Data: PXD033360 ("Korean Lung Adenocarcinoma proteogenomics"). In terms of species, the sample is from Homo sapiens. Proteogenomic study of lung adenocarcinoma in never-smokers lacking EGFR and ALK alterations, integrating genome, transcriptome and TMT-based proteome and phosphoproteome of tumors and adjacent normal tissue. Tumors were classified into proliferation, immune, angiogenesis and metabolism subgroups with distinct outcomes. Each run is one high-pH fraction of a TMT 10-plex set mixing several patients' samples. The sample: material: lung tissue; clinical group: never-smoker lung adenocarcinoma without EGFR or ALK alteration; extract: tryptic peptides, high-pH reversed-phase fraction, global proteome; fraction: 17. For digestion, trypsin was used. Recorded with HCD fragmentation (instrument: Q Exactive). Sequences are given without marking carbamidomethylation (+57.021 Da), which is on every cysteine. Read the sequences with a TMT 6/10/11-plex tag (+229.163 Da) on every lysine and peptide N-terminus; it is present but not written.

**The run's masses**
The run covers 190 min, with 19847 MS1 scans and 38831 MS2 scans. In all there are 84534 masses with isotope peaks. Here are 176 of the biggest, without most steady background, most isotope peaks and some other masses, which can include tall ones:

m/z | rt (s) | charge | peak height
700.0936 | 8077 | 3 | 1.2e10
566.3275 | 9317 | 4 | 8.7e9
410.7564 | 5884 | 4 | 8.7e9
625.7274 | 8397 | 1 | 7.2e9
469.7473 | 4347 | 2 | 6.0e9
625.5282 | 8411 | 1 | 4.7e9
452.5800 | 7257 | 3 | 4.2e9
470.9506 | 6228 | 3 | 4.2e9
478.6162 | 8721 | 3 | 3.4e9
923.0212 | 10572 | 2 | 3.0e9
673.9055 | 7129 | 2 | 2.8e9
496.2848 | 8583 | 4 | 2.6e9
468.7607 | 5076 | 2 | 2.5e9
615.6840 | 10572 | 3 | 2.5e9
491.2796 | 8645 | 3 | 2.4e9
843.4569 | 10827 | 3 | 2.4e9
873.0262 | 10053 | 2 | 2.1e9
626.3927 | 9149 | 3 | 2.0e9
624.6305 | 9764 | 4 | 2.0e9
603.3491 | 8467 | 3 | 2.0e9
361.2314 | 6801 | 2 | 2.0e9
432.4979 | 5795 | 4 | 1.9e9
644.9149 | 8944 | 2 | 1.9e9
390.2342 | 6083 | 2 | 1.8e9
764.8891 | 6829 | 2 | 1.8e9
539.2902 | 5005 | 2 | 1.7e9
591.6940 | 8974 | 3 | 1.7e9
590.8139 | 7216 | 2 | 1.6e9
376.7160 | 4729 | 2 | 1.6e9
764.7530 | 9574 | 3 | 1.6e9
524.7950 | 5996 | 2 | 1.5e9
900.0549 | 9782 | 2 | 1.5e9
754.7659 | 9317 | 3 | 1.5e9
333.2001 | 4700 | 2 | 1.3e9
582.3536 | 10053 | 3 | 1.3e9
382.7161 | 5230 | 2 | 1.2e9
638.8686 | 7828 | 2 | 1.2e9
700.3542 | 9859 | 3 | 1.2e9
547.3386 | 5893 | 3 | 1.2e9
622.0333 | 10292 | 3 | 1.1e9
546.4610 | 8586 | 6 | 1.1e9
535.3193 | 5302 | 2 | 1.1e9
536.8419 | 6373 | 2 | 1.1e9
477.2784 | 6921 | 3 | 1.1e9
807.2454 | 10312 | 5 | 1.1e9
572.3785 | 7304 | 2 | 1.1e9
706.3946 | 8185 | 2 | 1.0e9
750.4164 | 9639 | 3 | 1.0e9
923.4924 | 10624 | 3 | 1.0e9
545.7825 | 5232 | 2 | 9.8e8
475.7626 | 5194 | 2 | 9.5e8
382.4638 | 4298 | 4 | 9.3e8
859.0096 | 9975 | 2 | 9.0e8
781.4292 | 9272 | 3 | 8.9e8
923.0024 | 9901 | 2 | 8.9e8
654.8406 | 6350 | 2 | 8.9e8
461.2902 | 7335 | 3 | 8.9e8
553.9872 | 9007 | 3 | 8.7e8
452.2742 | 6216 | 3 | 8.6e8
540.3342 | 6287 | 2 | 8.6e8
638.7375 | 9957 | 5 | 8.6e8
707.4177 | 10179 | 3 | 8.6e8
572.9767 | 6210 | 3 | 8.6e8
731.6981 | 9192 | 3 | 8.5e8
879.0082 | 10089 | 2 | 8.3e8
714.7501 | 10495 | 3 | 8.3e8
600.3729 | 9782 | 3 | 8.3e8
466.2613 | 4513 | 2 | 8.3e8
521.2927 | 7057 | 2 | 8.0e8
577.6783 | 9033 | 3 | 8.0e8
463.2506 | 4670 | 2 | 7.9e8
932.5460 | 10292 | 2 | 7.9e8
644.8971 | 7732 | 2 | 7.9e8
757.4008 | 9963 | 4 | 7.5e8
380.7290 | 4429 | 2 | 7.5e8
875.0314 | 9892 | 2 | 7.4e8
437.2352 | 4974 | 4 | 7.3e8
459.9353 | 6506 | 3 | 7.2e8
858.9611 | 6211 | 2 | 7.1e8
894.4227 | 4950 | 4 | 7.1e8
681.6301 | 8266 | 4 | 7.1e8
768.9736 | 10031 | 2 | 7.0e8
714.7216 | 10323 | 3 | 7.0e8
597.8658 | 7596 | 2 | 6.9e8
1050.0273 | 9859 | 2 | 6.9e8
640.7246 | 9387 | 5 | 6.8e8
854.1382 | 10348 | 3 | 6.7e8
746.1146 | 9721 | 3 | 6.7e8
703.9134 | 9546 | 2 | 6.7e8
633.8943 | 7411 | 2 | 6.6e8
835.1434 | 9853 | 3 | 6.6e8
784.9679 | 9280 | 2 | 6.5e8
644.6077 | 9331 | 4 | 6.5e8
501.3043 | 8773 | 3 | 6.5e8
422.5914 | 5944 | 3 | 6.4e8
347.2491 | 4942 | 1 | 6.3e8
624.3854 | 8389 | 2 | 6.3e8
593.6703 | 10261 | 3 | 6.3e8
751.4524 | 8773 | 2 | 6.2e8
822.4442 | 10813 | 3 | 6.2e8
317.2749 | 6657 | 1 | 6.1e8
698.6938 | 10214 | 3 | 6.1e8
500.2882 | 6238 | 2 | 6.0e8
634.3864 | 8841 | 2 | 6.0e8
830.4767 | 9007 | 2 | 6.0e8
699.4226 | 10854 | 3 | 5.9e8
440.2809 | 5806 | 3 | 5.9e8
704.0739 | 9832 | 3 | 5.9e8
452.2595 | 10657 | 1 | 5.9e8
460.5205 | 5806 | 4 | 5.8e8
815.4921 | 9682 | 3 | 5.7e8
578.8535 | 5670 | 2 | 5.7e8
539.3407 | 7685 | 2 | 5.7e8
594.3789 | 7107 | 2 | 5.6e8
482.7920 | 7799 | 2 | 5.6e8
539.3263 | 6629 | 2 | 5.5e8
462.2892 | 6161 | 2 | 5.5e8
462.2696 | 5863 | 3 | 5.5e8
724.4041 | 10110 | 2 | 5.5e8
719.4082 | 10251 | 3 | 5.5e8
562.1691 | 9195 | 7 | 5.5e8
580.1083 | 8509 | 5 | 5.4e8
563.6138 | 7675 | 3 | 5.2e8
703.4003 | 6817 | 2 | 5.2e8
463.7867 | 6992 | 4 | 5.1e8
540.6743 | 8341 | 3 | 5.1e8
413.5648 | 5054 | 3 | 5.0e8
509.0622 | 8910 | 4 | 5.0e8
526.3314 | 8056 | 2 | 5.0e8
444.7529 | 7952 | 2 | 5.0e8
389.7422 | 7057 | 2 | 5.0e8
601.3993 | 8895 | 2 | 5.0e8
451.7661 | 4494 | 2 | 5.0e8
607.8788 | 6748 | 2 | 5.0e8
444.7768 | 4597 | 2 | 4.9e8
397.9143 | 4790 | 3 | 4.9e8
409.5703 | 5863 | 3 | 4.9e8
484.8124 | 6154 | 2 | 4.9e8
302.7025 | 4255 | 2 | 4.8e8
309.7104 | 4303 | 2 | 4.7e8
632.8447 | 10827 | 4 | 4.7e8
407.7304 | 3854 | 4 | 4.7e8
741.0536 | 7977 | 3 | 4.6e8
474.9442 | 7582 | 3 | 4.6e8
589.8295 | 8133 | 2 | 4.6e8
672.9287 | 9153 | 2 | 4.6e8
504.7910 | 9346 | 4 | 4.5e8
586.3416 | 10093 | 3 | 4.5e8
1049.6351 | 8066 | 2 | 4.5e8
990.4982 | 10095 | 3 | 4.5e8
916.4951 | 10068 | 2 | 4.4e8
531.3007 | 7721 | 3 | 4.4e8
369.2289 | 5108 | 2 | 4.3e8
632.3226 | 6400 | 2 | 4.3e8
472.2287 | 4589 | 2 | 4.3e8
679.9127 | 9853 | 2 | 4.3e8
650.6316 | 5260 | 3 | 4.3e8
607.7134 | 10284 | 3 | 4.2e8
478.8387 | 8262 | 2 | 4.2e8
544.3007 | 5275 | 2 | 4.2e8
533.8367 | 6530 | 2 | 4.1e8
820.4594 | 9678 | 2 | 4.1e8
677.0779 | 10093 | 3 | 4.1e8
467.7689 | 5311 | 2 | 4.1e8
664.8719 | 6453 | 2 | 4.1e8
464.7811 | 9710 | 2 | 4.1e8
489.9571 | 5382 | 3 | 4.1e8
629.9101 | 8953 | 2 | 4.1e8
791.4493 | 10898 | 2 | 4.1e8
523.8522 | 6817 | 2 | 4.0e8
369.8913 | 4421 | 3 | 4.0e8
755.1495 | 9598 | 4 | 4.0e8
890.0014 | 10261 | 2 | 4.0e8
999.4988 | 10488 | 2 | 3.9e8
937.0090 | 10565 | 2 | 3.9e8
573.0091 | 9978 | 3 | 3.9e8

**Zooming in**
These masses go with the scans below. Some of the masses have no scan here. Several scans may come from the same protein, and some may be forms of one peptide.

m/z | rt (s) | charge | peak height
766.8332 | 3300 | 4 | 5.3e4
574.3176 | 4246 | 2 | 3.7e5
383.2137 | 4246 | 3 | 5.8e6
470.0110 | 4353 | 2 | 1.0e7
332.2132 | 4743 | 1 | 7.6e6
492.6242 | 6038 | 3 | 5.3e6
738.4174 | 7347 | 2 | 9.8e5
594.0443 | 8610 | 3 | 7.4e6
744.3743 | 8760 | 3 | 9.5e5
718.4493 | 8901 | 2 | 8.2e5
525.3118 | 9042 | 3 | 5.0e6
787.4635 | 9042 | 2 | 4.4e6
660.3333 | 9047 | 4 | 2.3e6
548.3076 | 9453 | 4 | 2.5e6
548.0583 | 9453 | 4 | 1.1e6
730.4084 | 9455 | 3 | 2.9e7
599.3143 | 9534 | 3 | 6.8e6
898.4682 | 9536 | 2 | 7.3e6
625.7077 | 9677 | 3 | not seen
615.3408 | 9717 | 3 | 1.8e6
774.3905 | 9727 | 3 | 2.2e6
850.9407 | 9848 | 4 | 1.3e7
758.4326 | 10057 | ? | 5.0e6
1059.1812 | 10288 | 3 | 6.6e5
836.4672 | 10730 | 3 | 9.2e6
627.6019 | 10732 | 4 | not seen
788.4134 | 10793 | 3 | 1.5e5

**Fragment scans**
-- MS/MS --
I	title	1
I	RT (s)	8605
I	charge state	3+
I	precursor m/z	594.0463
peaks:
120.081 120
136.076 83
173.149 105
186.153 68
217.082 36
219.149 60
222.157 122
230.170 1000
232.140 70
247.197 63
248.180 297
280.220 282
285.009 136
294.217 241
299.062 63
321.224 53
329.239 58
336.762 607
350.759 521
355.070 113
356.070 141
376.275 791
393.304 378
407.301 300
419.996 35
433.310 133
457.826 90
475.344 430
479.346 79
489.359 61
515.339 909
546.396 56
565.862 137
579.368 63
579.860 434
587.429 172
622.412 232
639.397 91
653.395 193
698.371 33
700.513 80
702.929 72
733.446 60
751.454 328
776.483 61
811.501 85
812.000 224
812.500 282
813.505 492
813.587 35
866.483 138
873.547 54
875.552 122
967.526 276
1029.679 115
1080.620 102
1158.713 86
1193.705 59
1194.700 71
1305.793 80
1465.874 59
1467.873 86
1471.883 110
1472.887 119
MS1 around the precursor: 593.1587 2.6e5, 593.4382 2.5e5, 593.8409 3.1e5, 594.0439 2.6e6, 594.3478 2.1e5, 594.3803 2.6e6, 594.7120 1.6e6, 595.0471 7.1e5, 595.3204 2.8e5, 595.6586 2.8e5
Potential peptides:
#1 KLITDEFVK | firm
What each peak is:
| m/z | ion |
|---|---|
| 120.081 | Imm-F |
| 217.082 | internal TD |
| 230.170 | intact tag |
| 294.217 | b1(2+) |
| 350.759 | b2(2+) |
| 376.275 | y1 |
| 407.301 | b3(2+) |
| 457.826 | b4(2+) |
| 475.344 | y2 |
| 515.339 | b5(2+) |
| 579.860 | b6(2+) |
| 587.429 | b1 |
| 622.412 | y3 |
| 653.395 | b7(2+) |
| 700.513 | b2 |
| 702.929 | b8(2+) |
| 733.446 | y4-H2O |
| 751.454 | y4 |
| 866.483 | y5 |
| 967.526 | y6 |
| 1029.679 | b5 |
| 1080.620 | y7 |
| 1158.713 | b6 |
| 1193.705 | y8 |
| 1194.700 | y8 M+1 |
| 1305.793 | b7 |

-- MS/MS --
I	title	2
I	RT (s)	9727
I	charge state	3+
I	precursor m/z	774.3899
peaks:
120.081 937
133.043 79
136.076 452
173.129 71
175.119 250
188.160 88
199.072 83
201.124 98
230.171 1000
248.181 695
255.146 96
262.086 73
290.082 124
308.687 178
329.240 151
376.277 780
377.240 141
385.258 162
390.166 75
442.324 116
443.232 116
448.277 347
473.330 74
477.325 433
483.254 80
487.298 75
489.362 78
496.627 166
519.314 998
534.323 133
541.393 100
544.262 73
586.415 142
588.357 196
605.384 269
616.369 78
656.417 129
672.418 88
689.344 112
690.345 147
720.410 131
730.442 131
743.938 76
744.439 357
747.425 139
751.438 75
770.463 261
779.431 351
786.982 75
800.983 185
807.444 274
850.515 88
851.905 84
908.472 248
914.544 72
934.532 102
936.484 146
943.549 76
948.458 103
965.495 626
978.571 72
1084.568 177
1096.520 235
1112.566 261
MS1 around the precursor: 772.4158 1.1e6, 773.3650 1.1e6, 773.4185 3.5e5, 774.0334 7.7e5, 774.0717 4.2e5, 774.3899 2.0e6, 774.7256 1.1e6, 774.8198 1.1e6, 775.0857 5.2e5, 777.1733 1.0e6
Potential peptides:
#1 FAAPYEGFICESDQTK | firm
What each peak is:
| m/z | ion |
|---|---|
| 120.081 | Imm-F |
| 133.043 | Imm-C(cam) |
| 136.076 | Imm-Y |
| 230.171 | intact tag |
| 262.086 | internal CE-CO |
| 290.082 | internal CE |
| 376.277 | y1 |
| 377.240 | b1 |
| 390.166 | internal PYE |
| 448.277 | b2 |
| 477.325 | y2 |
| 519.314 | b3 |
| 588.357 | y3-NH3 |
| 605.384 | y3 |
| 616.369 | b4 |
| 720.410 | y4 |
| 751.438 | a5 |
| 779.431 | b5 |
| 807.444 | y5 |
| 908.472 | b6 |
| 936.484 | y6 |
| 965.495 | b7 |
| 1084.568 | a8 |
| 1096.520 | y7 |
| 1112.566 | b8 |

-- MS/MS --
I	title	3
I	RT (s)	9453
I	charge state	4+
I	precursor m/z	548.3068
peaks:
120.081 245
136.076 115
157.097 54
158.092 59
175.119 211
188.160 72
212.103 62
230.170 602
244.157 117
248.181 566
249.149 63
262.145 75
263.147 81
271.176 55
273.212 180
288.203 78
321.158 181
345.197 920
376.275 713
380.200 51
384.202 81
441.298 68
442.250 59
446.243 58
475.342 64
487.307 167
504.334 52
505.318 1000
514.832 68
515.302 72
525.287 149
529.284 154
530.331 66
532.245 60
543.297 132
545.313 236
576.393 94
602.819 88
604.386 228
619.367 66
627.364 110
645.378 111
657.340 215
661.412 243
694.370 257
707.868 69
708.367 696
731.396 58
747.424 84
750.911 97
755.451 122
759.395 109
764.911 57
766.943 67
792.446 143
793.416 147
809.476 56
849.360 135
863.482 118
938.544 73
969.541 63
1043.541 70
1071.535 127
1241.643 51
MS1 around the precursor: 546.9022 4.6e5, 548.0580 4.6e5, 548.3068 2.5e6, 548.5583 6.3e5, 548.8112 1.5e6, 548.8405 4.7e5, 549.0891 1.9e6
Potential peptides:
#1 DPTNPFRFPNIGVEK selected as M+1 | firm
What each peak is:
| m/z | ion |
|---|---|
| 120.081 | Imm-F |
| 157.097 | internal GV |
| 212.103 | internal NP |
| 230.170 | intact tag |
| 244.157 | y2-H2O(2+) |
| 345.197 | b1 |
| 376.275 | y1 |
| 442.250 | b2 |
| 487.307 | y2-H2O |
| 505.318 | y2 |
| 515.302 | a3 |
| 525.287 | b3-H2O |
| 529.284 | b7(2+) |
| 543.297 | b3 |
| 602.819 | b8(2+) |
| 604.386 | y3 |
| 657.340 | b4 |
| 661.412 | y4 |
| 708.367 | b10(2+) |
| 759.395 | internal PFRFPN |
| 764.911 | b11(2+) |
| 766.943 | y11(2+) |
| 793.416 | b12(2+) |

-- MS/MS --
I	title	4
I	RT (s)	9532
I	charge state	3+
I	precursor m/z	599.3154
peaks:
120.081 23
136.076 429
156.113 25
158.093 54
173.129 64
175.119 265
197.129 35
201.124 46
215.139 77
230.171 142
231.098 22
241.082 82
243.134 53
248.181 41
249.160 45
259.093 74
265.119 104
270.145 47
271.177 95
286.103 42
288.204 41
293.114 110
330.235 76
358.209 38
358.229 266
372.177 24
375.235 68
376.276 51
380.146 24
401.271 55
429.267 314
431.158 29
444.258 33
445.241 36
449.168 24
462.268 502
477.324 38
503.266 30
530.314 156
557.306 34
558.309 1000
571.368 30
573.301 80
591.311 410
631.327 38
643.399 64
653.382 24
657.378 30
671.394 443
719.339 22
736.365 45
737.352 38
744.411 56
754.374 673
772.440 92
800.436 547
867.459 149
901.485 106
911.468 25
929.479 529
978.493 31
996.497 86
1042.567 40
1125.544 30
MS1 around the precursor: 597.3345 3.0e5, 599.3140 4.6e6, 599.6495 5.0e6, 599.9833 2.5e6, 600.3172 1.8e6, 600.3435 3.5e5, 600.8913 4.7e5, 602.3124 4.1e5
Potential peptides:
#1 QAELEEIYESSIR | firm
What each peak is:
| m/z | ion |
|---|---|
| 136.076 | Imm-Y |
| 158.093 | y1-NH3 |
| 173.129 | internal SI-CO |
| 175.119 | y1 |
| 201.124 | internal SI |
| 215.139 | internal EL-CO |
| 230.171 | intact tag |
| 231.098 | internal EE-CO |
| 241.082 | internal EE-H2O |
| 243.134 | internal EL |
| 259.093 | internal EE |
| 265.119 | internal YE-CO |
| 271.177 | y2-NH3 |
| 288.204 | y2 |
| 293.114 | internal YE |
| 330.235 | a1 |
| 358.209 | y3-NH3 |
| 358.229 | b1 |
| 372.177 | internal ELE |
| 375.235 | y3 |
| 380.146 | internal YES |
| 401.271 | a2 |
| 429.267 | b2 |
| 444.258 | y4-H2O |
| 445.241 | y4-NH3 |
| 462.268 | y4 |
| 530.314 | a3 |
| 558.309 | b3 |
| 573.301 | y5-H2O |
| 591.311 | y5 |
| 643.399 | a4 |
| 653.382 | b4-H2O |
| 671.394 | b4 |
| 736.365 | y6-H2O |
| 737.352 | y6-NH3 |
| 754.374 | y6 |
| 772.440 | a5 |
| 800.436 | b5 |
| 867.459 | y7 |
| 901.485 | a6 |
| 911.468 | b6-H2O |
| 929.479 | b6 |
| 978.493 | y8-H2O |
| 996.497 | y8 |
| 1042.567 | b7 |
| 1125.544 | y9 |

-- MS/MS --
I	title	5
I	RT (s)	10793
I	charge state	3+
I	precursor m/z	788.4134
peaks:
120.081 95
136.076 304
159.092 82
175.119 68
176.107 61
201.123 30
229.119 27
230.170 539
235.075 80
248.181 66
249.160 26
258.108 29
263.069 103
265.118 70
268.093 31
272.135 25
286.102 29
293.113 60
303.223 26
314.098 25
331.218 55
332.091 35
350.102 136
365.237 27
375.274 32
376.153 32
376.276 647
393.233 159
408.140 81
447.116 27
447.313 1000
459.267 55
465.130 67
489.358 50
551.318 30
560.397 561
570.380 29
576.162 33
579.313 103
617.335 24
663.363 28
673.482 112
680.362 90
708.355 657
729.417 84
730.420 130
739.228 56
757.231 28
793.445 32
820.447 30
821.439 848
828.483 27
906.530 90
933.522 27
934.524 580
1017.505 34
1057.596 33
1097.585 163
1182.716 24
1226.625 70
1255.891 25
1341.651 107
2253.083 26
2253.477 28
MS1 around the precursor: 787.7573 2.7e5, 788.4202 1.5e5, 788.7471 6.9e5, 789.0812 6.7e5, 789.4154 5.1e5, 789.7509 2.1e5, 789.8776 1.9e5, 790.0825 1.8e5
Potential peptides:
#1 YWELIYEDSM(ox)DLIAK | firm
What each peak is:
| m/z | ion |
|---|---|
| 136.076 | Imm-Y |
| 159.092 | Imm-W |
| 201.123 | internal DL-CO |
| 229.119 | internal DL |
| 230.170 | intact tag |
| 235.075 | internal SM(ox) |
| 263.069 | internal M(ox)D |
| 265.118 | internal YE-CO |
| 293.113 | internal YE |
| 332.091 | internal DSM(ox)-H2O |
| 350.102 | internal DSM(ox) |
| 365.237 | a1 |
| 376.153 | internal M(ox)DL |
| 376.276 | y1 |
| 393.233 | b1 |
| 408.140 | internal YED |
| 447.313 | y2 |
| 459.267 | y6-H2O(2+) |
| 465.130 | internal DSM(ox)D |
| 551.318 | a2 |
| 560.397 | y3 |
| 579.313 | b2 |
| 673.482 | y4 |
| 680.362 | a3 |
| 708.355 | b3 |
| 793.445 | a4 |
| 821.439 | b4 |
| 906.530 | a5 |
| 934.524 | b5 |
| 1097.585 | b6 |
| 1226.625 | b7 |
| 1341.651 | b8 |

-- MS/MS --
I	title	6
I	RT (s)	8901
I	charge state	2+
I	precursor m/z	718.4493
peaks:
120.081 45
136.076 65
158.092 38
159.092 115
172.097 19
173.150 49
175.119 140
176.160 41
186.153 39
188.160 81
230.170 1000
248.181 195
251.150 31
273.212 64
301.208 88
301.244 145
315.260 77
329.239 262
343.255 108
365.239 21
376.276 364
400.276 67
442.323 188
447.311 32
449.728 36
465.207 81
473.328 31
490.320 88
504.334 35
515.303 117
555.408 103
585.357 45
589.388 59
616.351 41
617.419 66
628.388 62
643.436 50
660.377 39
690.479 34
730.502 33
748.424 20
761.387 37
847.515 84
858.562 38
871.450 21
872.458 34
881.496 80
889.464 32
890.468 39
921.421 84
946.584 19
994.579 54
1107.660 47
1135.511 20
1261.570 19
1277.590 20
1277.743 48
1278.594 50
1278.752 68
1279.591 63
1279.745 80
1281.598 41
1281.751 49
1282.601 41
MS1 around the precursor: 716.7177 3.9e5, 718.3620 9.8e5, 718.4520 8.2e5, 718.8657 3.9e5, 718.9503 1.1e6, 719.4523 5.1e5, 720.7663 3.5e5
Potential peptides:
#1 VIIYEVNK | firm
What each peak is:
| m/z | ion |
|---|---|
| 136.076 | Imm-Y |
| 230.170 | intact tag |
| 301.244 | a1 |
| 329.239 | b1 |
| 376.276 | y1 |
| 442.323 | b2 |
| 490.320 | y2 |
| 555.408 | b3 |
| 589.388 | y3 |
| 847.515 | b5 |
| 881.496 | y5 |
| 946.584 | b6 |
| 994.579 | y6 |
| 1107.660 | y7 |

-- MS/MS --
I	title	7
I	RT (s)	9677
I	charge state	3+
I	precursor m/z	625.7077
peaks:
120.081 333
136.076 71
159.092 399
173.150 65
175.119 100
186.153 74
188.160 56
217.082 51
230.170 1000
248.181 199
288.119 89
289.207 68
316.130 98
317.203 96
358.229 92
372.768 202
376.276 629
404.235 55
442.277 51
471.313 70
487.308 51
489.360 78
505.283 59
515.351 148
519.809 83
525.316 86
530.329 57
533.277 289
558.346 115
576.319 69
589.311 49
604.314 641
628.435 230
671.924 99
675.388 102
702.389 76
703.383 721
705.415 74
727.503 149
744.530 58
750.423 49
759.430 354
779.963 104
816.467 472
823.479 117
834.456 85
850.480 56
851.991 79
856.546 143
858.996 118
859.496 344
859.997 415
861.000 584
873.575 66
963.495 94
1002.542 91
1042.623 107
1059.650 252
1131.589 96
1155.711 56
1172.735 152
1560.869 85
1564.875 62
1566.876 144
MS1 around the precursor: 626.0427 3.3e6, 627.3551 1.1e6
Potential peptides:
#1 SSEAVIWEVLRK | firm
What each peak is:
| m/z | ion |
|---|---|
| 159.092 | Imm-W |
| 217.082 | internal SE |
| 230.170 | intact tag |
| 288.119 | internal SEA |
| 289.207 | a1 |
| 316.130 | internal WE |
| 317.203 | b1 |
| 372.768 | y4(2+) |
| 376.276 | y1 |
| 404.235 | b2 |
| 505.283 | a3 |
| 515.351 | y2-NH3 |
| 530.329 | y6(2+) |
| 533.277 | b3 |
| 576.319 | a4 |
| 604.314 | b4 |
| 628.435 | y3-NH3 |
| 671.924 | y9(2+) |
| 675.388 | a5 |
| 703.383 | b5 |
| 727.503 | y4-NH3 |
| 744.530 | y4 |
| 750.423 | b11(2+) |
| 779.963 | y11(2+) |
| 816.467 | b6 |
| 856.546 | y5-NH3 |
| 873.575 | y5 |
| 1002.542 | b7 |
| 1042.623 | y6-NH3 |
| 1059.650 | y6 |
| 1131.589 | b8 |
| 1155.711 | y7-NH3 |
| 1172.735 | y7 |

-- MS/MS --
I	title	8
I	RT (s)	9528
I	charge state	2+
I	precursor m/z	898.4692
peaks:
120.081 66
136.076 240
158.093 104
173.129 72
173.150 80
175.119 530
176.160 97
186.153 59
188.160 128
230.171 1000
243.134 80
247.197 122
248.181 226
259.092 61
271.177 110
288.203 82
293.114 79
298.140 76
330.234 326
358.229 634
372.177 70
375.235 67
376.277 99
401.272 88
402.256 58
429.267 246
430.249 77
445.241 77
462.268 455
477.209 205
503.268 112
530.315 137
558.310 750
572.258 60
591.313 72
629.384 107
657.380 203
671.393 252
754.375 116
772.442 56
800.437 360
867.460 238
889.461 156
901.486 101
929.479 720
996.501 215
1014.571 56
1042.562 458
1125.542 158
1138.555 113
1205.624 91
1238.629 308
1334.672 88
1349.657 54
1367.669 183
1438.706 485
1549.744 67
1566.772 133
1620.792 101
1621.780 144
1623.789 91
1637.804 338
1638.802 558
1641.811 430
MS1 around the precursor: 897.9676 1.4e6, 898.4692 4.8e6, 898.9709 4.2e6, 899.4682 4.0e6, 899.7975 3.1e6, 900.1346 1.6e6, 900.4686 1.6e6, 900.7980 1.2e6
Same neutral mass as scan 4, in a different charge state and at about the same time. Recurring here: that scan's y2, y3, y4, y5, y6, y7, y8 and y9.
Potential peptides:
#1 QAELEEIYESSIR | firm
What each peak is:
| m/z | ion |
|---|---|
| 136.076 | Imm-Y |
| 158.093 | y1-NH3 |
| 175.119 | y1 |
| 230.171 | intact tag |
| 243.134 | internal EL |
| 259.092 | internal EE |
| 271.177 | y2-NH3 |
| 288.203 | y2 |
| 293.114 | internal YE |
| 330.234 | a1 |
| 358.229 | b1 |
| 372.177 | internal ELE |
| 375.235 | y3 |
| 401.272 | a2 |
| 429.267 | b2 |
| 445.241 | y4-NH3 |
| 462.268 | y4 |
| 530.315 | a3 |
| 558.310 | b3 |
| 591.313 | y5 |
| 671.393 | b4 |
| 754.375 | y6 |
| 772.442 | a5 |
| 800.437 | b5 |
| 867.460 | y7 |
| 889.461 | precursor-H2O(2+) |
| 901.486 | a6 |
| 929.479 | b6 |
| 996.501 | y8 |
| 1014.571 | a7 |
| 1042.562 | b7 |
| 1125.542 | y9 |
| 1205.624 | b8 |
| 1238.629 | y10 |
| 1334.672 | b9 |
| 1349.657 | y11-H2O |
| 1367.669 | y11 |
| 1438.706 | y12 |

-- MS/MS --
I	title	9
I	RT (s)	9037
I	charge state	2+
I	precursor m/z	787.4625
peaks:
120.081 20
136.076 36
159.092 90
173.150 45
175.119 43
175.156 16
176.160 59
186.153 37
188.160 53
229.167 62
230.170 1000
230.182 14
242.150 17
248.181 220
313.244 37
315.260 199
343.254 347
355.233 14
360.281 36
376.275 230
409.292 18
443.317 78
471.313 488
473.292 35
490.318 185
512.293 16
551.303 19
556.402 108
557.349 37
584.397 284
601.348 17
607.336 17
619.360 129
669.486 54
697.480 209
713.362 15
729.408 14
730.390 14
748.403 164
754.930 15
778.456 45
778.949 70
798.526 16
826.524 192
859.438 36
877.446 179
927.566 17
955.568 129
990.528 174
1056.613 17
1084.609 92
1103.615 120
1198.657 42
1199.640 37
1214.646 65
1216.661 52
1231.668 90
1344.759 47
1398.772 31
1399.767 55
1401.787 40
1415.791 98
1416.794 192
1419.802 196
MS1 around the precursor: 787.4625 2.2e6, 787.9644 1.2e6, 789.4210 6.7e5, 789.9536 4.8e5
Potential peptides:
#1 LQLLEEENK | firm
What each peak is:
| m/z | ion |
|---|---|
| 230.170 | intact tag |
| 242.150 | internal QL |
| 315.260 | a1 |
| 343.254 | b1 |
| 355.233 | internal QLL |
| 376.275 | y1 |
| 443.317 | a2 |
| 471.313 | b2 |
| 473.292 | y2-NH3 |
| 490.318 | y2 |
| 556.402 | a3 |
| 584.397 | b3 |
| 601.348 | y3-H2O |
| 607.336 | y8-H2O(2+) |
| 619.360 | y3 |
| 669.486 | a4 |
| 697.480 | b4 |
| 730.390 | y4-H2O |
| 748.403 | y4 |
| 778.456 | precursor-H2O(2+) |
| 778.949 | precursor-NH3(2+) |
| 798.526 | a5 |
| 826.524 | b5 |
| 859.438 | y5-H2O |
| 877.446 | y5 |
| 927.566 | a6 |
| 955.568 | b6 |
| 990.528 | y6 |
| 1056.613 | a7 |
| 1084.609 | b7 |
| 1103.615 | y7 |
| 1198.657 | b8 |
| 1214.646 | y8-NH3 |
| 1231.668 | y8 |

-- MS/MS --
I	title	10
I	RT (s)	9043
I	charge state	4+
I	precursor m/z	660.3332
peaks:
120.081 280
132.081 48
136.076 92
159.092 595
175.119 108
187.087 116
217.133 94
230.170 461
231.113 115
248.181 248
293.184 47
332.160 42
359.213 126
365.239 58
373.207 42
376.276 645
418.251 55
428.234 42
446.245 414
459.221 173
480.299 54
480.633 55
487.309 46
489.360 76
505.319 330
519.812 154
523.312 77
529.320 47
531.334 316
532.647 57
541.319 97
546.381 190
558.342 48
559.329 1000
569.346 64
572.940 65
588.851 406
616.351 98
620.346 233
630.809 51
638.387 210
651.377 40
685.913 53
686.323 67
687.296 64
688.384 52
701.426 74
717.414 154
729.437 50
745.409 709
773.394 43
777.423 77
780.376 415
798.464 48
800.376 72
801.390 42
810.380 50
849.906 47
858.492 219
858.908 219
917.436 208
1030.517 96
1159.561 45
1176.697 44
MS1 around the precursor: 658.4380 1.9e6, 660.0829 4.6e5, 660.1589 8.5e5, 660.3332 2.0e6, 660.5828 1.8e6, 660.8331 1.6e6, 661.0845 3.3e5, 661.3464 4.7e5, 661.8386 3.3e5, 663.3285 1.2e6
Potential peptides:
#1 ESIWLPFM(ox)ETELHCDEK | good
What each peak is:
| m/z | ion |
|---|---|
| 120.081 | Imm-F |
| 159.092 | Imm-W |
| 230.170 | intact tag |
| 359.213 | b1 |
| 376.276 | y1 |
| 418.251 | a2 |
| 428.234 | b2-H2O |
| 446.245 | b2 |
| 459.221 | y5(2+) |
| 487.309 | y2-H2O |
| 505.319 | y2 |
| 531.334 | a3 |
| 541.319 | b3-H2O |
| 559.329 | b3 |
| 620.346 | y3 |
| 630.809 | y8(2+) |
| 686.323 | y9-H2O(2+) |
| 717.414 | a4 |
| 745.409 | b4 |
| 780.376 | y4 |
| 858.492 | b5 |
| 917.436 | y5 |
| 1030.517 | y6 |
| 1159.561 | y7 |

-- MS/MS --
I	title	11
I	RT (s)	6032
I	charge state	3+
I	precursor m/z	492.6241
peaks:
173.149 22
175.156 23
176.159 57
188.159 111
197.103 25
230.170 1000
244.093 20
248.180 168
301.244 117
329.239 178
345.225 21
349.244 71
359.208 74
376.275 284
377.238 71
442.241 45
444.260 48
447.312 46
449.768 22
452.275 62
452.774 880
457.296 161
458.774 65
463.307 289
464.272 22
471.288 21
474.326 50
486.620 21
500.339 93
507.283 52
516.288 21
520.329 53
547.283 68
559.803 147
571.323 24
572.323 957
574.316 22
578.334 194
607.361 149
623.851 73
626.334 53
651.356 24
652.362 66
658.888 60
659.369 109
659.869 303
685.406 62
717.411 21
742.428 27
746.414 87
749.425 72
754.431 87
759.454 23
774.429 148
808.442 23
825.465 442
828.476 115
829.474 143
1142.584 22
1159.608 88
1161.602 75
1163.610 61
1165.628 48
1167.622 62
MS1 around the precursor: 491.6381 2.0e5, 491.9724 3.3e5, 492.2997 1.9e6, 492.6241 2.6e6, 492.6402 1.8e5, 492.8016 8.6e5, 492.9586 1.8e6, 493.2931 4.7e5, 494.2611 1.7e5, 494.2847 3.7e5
Potential peptides:
#1 VQDLGRDSK | firm
What each peak is:
| m/z | ion |
|---|---|
| 230.170 | intact tag |
| 244.093 | internal QD |
| 301.244 | a1 |
| 329.239 | b1 |
| 359.208 | y4-NH3(2+) |
| 376.275 | y1 |
| 442.241 | internal DLGR |
| 444.260 | y6-NH3(2+) |
| 449.768 | b6(2+) |
| 452.774 | y6(2+) |
| 457.296 | b2 |
| 463.307 | y2 |
| 486.620 | precursor-H2O(3+) |
| 507.283 | b7(2+) |
| 572.323 | b3 |
| 574.316 | y8(2+) |
| 578.334 | y3 |
| 685.406 | b4 |
| 717.411 | y4-NH3 |
| 742.428 | b5 |
| 774.429 | y5-NH3 |

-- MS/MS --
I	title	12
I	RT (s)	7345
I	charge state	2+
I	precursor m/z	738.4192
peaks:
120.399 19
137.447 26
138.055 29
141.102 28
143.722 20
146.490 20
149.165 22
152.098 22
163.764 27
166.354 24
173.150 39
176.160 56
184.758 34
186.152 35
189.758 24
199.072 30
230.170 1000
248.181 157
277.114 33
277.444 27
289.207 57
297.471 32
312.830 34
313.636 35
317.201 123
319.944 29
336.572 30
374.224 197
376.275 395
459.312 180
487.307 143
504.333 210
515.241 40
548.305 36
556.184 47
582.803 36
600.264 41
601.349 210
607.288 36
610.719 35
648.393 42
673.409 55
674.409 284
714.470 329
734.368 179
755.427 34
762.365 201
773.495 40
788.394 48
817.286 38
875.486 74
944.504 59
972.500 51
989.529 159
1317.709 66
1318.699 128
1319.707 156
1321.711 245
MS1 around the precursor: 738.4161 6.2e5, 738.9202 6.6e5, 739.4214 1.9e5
Potential peptides:
#1 SGIN(deam)CPIQK | good
What each peak is:
| m/z | ion |
|---|---|
| 230.170 | intact tag |
| 289.207 | a1 |
| 317.201 | b1 |
| 374.224 | b2 |
| 376.275 | y1 |
| 459.312 | a3 |
| 487.307 | b3 |
| 504.333 | y2 |
| 714.470 | y4 |
| 734.368 | a5 |
| 762.365 | b5 |
| 944.504 | a7 |
| 972.500 | b7 |
| 989.529 | y6 |

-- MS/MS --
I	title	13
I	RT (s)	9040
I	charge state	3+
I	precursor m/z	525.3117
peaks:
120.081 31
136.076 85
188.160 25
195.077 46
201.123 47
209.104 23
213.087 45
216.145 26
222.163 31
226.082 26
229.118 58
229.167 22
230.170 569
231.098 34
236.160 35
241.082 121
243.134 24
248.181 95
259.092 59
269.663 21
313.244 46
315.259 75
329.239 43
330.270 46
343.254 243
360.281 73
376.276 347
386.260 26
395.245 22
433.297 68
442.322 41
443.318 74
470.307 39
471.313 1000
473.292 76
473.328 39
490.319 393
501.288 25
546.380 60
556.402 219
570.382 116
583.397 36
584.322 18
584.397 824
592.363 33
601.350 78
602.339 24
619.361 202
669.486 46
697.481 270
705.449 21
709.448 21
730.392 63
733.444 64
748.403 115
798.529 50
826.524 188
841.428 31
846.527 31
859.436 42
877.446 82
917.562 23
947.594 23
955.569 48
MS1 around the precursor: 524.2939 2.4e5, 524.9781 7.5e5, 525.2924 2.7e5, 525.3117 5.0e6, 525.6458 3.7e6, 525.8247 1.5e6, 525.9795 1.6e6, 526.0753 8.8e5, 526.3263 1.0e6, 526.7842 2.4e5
The same neutral mass as scan 9, in a different charge state and at about the same time. Shared peaks include that scan's b4, b5, b6, y1, y2, y3, y4 and y5.
Potential peptides:
#1 LQLLEEENK | firm
What each peak is:
| m/z | ion |
|---|---|
| 230.170 | intact tag |
| 231.098 | internal EE-CO |
| 241.082 | internal EE-H2O |
| 243.134 | internal LE |
| 259.092 | internal EE |
| 315.259 | a1 |
| 343.254 | b1 |
| 376.276 | y1 |
| 443.318 | a2 |
| 471.313 | b2 |
| 473.292 | y2-NH3 |
| 490.319 | y2 |
| 556.402 | a3 |
| 584.397 | b3 |
| 601.350 | y3-H2O |
| 602.339 | y3-NH3 |
| 619.361 | y3 |
| 669.486 | a4 |
| 697.481 | b4 |
| 730.392 | y4-H2O |
| 748.403 | y4 |
| 798.529 | a5 |
| 826.524 | b5 |
| 859.436 | y5-H2O |
| 877.446 | y5 |
| 955.569 | b6 |

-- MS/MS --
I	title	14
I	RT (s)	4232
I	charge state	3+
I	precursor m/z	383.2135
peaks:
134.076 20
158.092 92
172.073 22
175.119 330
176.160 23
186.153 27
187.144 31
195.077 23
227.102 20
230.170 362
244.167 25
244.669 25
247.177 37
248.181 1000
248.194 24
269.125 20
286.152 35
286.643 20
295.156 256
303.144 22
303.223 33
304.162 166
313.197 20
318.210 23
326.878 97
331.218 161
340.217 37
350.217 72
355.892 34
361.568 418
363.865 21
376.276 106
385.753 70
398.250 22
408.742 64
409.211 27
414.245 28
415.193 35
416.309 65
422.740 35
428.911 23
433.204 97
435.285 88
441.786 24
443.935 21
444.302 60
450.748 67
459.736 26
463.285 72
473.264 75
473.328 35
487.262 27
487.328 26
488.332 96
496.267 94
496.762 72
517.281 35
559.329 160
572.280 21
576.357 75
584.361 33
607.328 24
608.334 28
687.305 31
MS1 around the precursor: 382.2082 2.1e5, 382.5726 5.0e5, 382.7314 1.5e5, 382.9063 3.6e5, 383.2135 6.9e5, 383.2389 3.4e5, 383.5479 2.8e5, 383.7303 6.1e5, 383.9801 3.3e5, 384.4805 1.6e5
Potential peptides:
#1 TLDREER | firm
What each peak is:
| m/z | ion |
|---|---|
| 158.092 | y1-NH3 |
| 175.119 | y1 |
| 230.170 | intact tag |
| 286.152 | y2-H2O |
| 286.643 | y4-NH3(2+) |
| 295.156 | y4(2+) |
| 303.223 | a1 |
| 304.162 | y2 |
| 331.218 | b1 |
| 409.211 | y6(2+) |
| 415.193 | y3-H2O |
| 416.309 | a2 |
| 422.740 | b5(2+) |
| 433.204 | y3 |
| 444.302 | b2 |
| 487.262 | b6(2+) |
| 559.329 | b3 |
| 572.280 | y4-NH3 |
| 687.305 | y5-NH3 |

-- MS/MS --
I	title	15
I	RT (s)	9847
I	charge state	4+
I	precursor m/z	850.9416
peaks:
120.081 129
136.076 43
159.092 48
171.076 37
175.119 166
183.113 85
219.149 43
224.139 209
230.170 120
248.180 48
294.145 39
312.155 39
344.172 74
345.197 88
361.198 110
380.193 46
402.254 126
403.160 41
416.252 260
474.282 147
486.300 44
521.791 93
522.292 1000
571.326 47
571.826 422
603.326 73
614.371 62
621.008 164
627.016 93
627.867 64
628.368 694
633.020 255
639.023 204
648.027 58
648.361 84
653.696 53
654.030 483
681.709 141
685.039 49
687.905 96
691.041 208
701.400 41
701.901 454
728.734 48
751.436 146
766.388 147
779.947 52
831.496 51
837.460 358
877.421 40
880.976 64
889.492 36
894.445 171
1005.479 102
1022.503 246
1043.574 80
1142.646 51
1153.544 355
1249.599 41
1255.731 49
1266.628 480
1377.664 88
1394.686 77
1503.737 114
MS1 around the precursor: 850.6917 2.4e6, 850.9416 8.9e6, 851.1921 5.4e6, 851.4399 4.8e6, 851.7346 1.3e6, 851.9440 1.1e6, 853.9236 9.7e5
Potential peptides:
#1 DKEPDVLFVGDSM(ox)VQLMQQYEIWR | firm
What each peak is:
| m/z | ion |
|---|---|
| 120.081 | Imm-F |
| 136.076 | Imm-Y |
| 159.092 | Imm-W |
| 175.119 | y1 |
| 230.170 | intact tag |
| 312.155 | internal PDV |
| 344.172 | y2-NH3 |
| 345.197 | b1 |
| 361.198 | y2 |
| 416.252 | b3(2+) |
| 474.282 | y3 |
| 522.292 | b5(2+) |
| 571.826 | b6(2+) |
| 603.326 | y4 |
| 628.368 | b7(2+) |
| 701.901 | b8(2+) |
| 751.436 | b9(2+) |
| 766.388 | y5 |
| 779.947 | b10(2+) |
| 831.496 | b3 |
| 837.460 | b11(2+) |
| 877.421 | y6-NH3 |
| 880.976 | b12(2+) |
| 894.445 | y6 |
| 1005.479 | y7-NH3 |
| 1022.503 | y7 |
| 1043.574 | b5 |
| 1142.646 | b6 |
| 1153.544 | y8 |
| 1249.599 | y9-NH3 |
| 1255.731 | b7 |
| 1266.628 | y9 |
| 1377.664 | y10-NH3 |
| 1394.686 | y10 |

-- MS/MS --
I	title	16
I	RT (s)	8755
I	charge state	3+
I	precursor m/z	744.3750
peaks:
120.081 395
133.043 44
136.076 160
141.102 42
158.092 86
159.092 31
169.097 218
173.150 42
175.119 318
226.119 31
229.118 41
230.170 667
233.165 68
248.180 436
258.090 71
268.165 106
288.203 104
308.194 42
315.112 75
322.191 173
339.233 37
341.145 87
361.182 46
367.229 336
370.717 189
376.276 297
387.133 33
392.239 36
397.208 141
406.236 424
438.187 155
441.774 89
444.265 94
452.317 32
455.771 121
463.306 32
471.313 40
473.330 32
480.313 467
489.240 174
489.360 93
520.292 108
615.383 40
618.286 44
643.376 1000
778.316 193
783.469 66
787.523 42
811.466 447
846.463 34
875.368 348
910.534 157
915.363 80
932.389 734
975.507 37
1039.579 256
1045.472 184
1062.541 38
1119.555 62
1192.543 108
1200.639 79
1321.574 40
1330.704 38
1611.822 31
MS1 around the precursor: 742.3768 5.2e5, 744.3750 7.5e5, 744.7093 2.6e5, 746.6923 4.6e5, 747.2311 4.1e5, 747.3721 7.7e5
Potential peptides:
#1 HIYPAVEFLGPCEQGER | firm
What each peak is:
| m/z | ion |
|---|---|
| 120.081 | Imm-F |
| 133.043 | Imm-C(cam) |
| 136.076 | Imm-Y |
| 141.102 | internal PA-CO |
| 158.092 | y1-NH3 |
| 169.097 | internal PA |
| 175.119 | y1 |
| 229.118 | internal VE |
| 230.170 | intact tag |
| 258.090 | internal PC |
| 268.165 | internal PAV |
| 315.112 | internal GPC |
| 322.191 | b3(2+) |
| 339.233 | a1 |
| 361.182 | y3 |
| 367.229 | b1 |
| 370.717 | b4(2+) |
| 387.133 | internal PCE |
| 397.208 | internal PAVE |
| 406.236 | b5(2+) |
| 438.187 | y7(2+) |
| 452.317 | a2 |
| 455.771 | b6(2+) |
| 480.313 | b2 |
| 489.240 | y4 |
| 520.292 | b7(2+) |
| 615.383 | a3 |
| 618.286 | y5 |
| 643.376 | b3 |
| 778.316 | y6 |
| 783.469 | a5 |
| 811.466 | b5 |
| 875.368 | y7 |
| 910.534 | b6 |
| 915.363 | y8-NH3 |
| 932.389 | y8 |
| 1039.579 | b7 |
| 1045.472 | y9 |
| 1192.543 | y10 |
| 1321.574 | y11 |

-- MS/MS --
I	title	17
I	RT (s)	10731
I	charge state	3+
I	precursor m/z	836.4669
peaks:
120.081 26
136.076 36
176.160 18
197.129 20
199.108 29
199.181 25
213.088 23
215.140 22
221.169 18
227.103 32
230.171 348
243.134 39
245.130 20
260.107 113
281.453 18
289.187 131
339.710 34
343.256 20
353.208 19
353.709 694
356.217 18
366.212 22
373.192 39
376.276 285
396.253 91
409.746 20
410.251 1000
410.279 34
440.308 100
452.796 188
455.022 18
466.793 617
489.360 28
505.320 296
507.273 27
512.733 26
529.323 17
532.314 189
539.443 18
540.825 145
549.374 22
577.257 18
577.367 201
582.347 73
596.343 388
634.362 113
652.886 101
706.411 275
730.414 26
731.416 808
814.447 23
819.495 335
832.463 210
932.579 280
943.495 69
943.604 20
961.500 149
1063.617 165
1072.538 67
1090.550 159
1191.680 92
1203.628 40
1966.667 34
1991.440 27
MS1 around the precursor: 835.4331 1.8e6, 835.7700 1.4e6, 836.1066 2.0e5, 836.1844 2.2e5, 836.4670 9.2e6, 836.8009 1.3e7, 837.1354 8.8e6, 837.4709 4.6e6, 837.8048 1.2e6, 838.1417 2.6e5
Potential peptides:
#1 PLHELIMQLLEETPEEK | firm
What each peak is:
| m/z | ion |
|---|---|
| 199.108 | internal TP |
| 215.140 | internal EL-CO |
| 227.103 | internal PE |
| 230.171 | intact tag |
| 243.134 | internal EL |
| 245.130 | internal IM |
| 260.107 | internal MQ |
| 289.187 | b3(2+) |
| 353.709 | b4(2+) |
| 356.217 | internal ELI |
| 366.212 | y4(2+) |
| 373.192 | internal IMQ |
| 376.276 | y1 |
| 410.251 | b5(2+) |
| 440.308 | b2 |
| 466.793 | b6(2+) |
| 505.320 | y2 |
| 532.314 | b7(2+) |
| 549.374 | a3 |
| 577.367 | b3 |
| 596.343 | b8(2+) |
| 634.362 | y3 |
| 652.886 | b9(2+) |
| 706.411 | b4 |
| 731.416 | y4 |
| 814.447 | y5-H2O |
| 819.495 | b5 |
| 832.463 | y5 |
| 932.579 | b6 |
| 943.495 | y6-H2O |
| 961.500 | y6 |
| 1063.617 | b7 |
| 1072.538 | y7-H2O |
| 1090.550 | y7 |
| 1191.680 | b8 |
| 1203.628 | y8 |

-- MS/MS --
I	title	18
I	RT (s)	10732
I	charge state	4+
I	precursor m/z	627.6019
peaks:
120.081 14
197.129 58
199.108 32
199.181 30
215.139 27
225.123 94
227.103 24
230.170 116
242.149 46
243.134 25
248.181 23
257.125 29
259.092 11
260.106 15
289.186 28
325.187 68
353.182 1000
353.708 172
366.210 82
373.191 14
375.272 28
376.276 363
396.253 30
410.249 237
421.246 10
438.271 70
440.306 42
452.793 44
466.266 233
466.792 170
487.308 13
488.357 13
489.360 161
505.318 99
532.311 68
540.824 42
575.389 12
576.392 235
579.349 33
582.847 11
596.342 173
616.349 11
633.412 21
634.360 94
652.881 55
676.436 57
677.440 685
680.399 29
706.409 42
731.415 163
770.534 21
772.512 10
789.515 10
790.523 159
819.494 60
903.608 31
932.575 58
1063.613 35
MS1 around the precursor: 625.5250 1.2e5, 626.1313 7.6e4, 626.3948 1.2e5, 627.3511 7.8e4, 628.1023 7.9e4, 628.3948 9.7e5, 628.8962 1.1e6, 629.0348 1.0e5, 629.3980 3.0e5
Same neutral mass as scan 17, in a different charge state and at about the same time. Shared peaks include that scan's b7(2+), b8(2+), b9(2+), y1, y2, y3, y4 and y4(2+).
Potential peptides:
#1 PLHELIMQLLEETPEEK | firm
What each peak is:
| m/z | ion |
|---|---|
| 230.170 | intact tag |
| 289.186 | b3(2+) |
| 353.708 | b4(2+) |
| 366.210 | y4(2+) |
| 373.191 | internal IMQ |
| 376.276 | y1 |
| 410.249 | b5(2+) |
| 440.306 | b2 |
| 466.792 | b6(2+) |
| 487.308 | y2-H2O |
| 505.318 | y2 |
| 532.311 | b7(2+) |
| 596.342 | b8(2+) |
| 616.349 | y3-H2O |
| 634.360 | y3 |
| 652.881 | b9(2+) |
| 706.409 | b4 |
| 731.415 | y4 |
| 819.494 | b5 |
| 932.575 | b6 |
| 1063.613 | b7 |

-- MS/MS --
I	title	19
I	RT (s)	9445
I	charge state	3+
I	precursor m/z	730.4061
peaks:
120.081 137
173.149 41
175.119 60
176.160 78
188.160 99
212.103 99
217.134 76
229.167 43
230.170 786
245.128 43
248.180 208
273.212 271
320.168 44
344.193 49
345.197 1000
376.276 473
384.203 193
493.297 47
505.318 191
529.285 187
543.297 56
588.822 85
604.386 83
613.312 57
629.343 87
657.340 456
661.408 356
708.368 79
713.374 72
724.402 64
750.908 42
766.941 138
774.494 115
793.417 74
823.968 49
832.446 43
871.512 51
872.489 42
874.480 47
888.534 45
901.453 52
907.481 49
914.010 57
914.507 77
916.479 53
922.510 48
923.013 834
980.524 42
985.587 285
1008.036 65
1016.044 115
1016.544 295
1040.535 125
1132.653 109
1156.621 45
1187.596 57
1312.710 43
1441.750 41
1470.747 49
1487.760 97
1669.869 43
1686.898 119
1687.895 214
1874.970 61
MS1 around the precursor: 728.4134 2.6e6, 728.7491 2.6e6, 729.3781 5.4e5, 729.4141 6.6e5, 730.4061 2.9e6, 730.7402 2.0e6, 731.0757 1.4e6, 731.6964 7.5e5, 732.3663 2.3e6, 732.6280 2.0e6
Potential peptides:
#1 DPTNPFRFPNIGVEK | firm
What each peak is:
| m/z | ion |
|---|---|
| 120.081 | Imm-F |
| 212.103 | internal NP |
| 217.134 | internal PF-CO |
| 230.170 | intact tag |
| 245.128 | internal PF |
| 345.197 | b1 |
| 376.276 | y1 |
| 493.297 | y7(2+) |
| 505.318 | y2 |
| 529.285 | b7(2+) |
| 543.297 | b3 |
| 604.386 | y3 |
| 629.343 | a4 |
| 657.340 | b4 |
| 661.408 | y4 |
| 708.368 | b10(2+) |
| 713.374 | internal PTNPFR |
| 724.402 | precursor-H2O(3+) |
| 766.941 | y11(2+) |
| 774.494 | y5 |
| 793.417 | b12(2+) |
| 823.968 | y12(2+) |
| 871.512 | y6-NH3 |
| 874.480 | y13(2+) |
| 888.534 | y6 |
| 901.453 | b6 |
| 907.481 | b14(2+) |
| 914.010 | y14-H2O(2+) |
| 914.507 | y14-NH3(2+) |
| 923.013 | y14(2+) |
| 985.587 | y7 |
| 1040.535 | b7-NH3 |
| 1132.653 | y8 |
| 1187.596 | b8-NH3 |

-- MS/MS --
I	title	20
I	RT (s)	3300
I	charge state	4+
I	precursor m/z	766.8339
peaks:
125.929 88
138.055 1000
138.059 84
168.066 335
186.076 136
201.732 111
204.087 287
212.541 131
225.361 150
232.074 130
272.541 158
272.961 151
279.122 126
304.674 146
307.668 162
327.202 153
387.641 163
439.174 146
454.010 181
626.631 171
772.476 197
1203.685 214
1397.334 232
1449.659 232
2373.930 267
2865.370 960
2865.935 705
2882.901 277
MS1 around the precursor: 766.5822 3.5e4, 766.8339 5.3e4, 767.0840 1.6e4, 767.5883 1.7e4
Potential peptides: no peptide assigned

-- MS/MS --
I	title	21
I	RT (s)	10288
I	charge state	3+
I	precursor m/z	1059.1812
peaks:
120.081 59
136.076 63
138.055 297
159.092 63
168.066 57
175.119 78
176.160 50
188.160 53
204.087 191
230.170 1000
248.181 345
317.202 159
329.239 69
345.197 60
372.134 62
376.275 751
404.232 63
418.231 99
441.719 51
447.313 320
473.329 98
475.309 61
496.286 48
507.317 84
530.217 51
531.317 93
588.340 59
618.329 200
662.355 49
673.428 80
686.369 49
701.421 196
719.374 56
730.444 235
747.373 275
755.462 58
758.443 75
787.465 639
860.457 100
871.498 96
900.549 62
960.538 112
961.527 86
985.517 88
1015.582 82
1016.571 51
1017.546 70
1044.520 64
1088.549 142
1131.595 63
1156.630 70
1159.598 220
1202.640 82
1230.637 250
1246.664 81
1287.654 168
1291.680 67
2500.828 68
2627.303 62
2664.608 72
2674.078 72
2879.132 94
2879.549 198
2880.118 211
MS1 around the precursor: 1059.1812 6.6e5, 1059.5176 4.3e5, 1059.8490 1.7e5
Potential peptides:
#1 MGIGLGSENAAGPCN(deam)WDEADIGPWAK | tentative
#2 MGIGLGSENAAGPCNWDEADIGPWAK selected as M+1 | tentative
The extra dalton could be deamidation or an isotope peak.
What each peak is (first sequence):
| m/z | ion |
|---|---|
| 159.092 | Imm-W |
| 230.170 | intact tag |
| 317.202 | y3(2+) |
| 376.275 | y1 |
| 418.231 | b2 |
| 447.313 | y2 |
| 531.317 | b3 |
| 588.340 | b4 |
| 673.428 | a5 |
| 701.421 | b5 |
| 730.444 | y4 |
| 758.443 | b6 |
| 787.465 | y5 |
| 900.549 | y6 |
| 1015.582 | y7 |
| 1131.595 | a10 |
| 1159.598 | b10 |
| 1202.640 | a11 |
| 1230.637 | b11 |
| 1287.654 | b12 |

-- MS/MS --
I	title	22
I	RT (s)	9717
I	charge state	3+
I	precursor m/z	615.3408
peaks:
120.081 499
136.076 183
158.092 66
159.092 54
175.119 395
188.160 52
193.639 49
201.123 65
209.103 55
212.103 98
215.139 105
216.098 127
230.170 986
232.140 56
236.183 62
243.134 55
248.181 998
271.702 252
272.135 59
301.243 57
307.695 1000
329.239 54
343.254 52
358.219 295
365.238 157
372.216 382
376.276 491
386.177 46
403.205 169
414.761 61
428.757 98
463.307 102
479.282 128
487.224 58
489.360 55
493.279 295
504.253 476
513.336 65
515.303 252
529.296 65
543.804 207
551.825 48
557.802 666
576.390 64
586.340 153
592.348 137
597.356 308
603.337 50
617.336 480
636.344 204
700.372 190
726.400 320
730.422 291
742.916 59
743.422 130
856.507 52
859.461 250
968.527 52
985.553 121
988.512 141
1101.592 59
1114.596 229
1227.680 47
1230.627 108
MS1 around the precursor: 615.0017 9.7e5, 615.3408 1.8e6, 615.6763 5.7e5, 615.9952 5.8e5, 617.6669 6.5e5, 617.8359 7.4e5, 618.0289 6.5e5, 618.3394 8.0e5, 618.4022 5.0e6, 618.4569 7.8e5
Potential peptides:
#1 RLDELEELLTNNR | firm
What each peak is:
| m/z | ion |
|---|---|
| 158.092 | y1-NH3 |
| 175.119 | y1 |
| 193.639 | b1(2+) |
| 215.139 | internal LT |
| 216.098 | internal TN |
| 230.170 | intact tag |
| 243.134 | internal EL |
| 272.135 | y2-NH3 |
| 307.695 | b3(2+) |
| 372.216 | b4(2+) |
| 386.177 | y3-NH3 |
| 403.205 | y3 |
| 428.757 | b5(2+) |
| 487.224 | y4-NH3 |
| 493.279 | b6(2+) |
| 504.253 | y4 |
| 557.802 | b7(2+) |
| 597.356 | b3-NH3 |
| 617.336 | y5 |
| 726.400 | b4-NH3 |
| 730.422 | y6 |
| 743.422 | b4 |
| 856.507 | b5 |
| 859.461 | y7 |
| 968.527 | b6-NH3 |
| 985.553 | b6 |
| 988.512 | y8 |
| 1101.592 | y9 |
| 1114.596 | b7 |
| 1227.680 | b8 |
| 1230.627 | y10 |

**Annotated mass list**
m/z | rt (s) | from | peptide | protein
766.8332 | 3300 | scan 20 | unassigned | -
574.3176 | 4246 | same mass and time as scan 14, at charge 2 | TLDREER | CDH11
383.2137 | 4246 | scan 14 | TLDREER | CDH11
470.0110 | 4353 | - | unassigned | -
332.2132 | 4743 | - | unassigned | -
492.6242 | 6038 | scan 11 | VQDLGRDSK | ADGRE5
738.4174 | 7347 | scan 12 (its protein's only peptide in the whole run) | SGIN(deam)CPIQK | NPC2 (rests on one peptide)
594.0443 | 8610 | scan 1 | KLITDEFVK | MAGED2 (or a close relative)
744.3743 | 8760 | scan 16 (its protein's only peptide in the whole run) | HIYPAVEFLGPCEQGER | NFATC2 (rests on one peptide)
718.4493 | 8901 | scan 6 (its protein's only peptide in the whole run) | VIIYEVNK | Immunoglobulin lambda-1 light chain (P0DOX8) (rests on one peptide)
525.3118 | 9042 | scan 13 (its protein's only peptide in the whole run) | LQLLEEENK | MFF (rests on one peptide)
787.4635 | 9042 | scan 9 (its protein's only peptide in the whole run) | LQLLEEENK | MFF (rests on one peptide)
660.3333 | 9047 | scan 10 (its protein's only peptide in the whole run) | ESIWLPFM(ox)ETELHCDEK | RBBP9 (rests on one peptide)
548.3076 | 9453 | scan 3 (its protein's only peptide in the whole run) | DPTNPFRFPNIGVEK selected as M+1 | ADAM10 (rests on one peptide)
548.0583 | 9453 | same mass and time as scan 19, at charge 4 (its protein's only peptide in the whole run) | DPTNPFRFPNIGVEK | ADAM10 (rests on one peptide)
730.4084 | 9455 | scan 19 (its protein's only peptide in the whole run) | DPTNPFRFPNIGVEK | ADAM10 (rests on one peptide)
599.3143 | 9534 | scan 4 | QAELEEIYESSIR | ADGRE5
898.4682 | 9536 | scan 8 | QAELEEIYESSIR | ADGRE5
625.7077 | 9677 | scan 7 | SSEAVIWEVLRK | MAGED2
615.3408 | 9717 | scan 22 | RLDELEELLTNNR | NDUFS2
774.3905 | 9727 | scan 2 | FAAPYEGFICESDQTK | CDH11
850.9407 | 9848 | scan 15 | DKEPDVLFVGDSM(ox)VQLMQQYEIWR | PAFAH1B2
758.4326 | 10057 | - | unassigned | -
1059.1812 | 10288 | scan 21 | MGIGLGSENAAGPCN(deam)WDEADIGPWAK (uncertain) | MAGED2
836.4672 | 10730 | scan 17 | PLHELIMQLLEETPEEK | PAFAH1B2
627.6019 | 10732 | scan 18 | PLHELIMQLLEETPEEK | PAFAH1B2
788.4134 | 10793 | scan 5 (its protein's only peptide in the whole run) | YWELIYEDSM(ox)DLIAK | CS (rests on one peptide)

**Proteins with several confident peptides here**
- Scans 1, 7 and 21: 3 peptides of Melanoma-associated antigen D2 (MAGED2, Q9UNF1). These scans cover residues 386-397, 414-422 and 503-528 of its 606 residues. 1 of the peptides could also come from a close relative.
- Scans 2 and 14: 2 peptides of Cadherin-11 (CDH11, P55287). These scans cover residues 115-121 and 488-503 of its 796 residues.
- Scans 4, 8 and 11: 2 peptides of Adhesion G protein-coupled receptor E5 (ADGRE5, P48960). These scans cover residues 282-290 and 423-435 of its 835 residues.
- Scans 15, 17 and 18: 2 peptides of Platelet-activating factor acetylhydrolase IB subunit alpha2 (PAFAH1B2, P68402). These scans cover residues 37-60 and 208-224 of its 229 residues.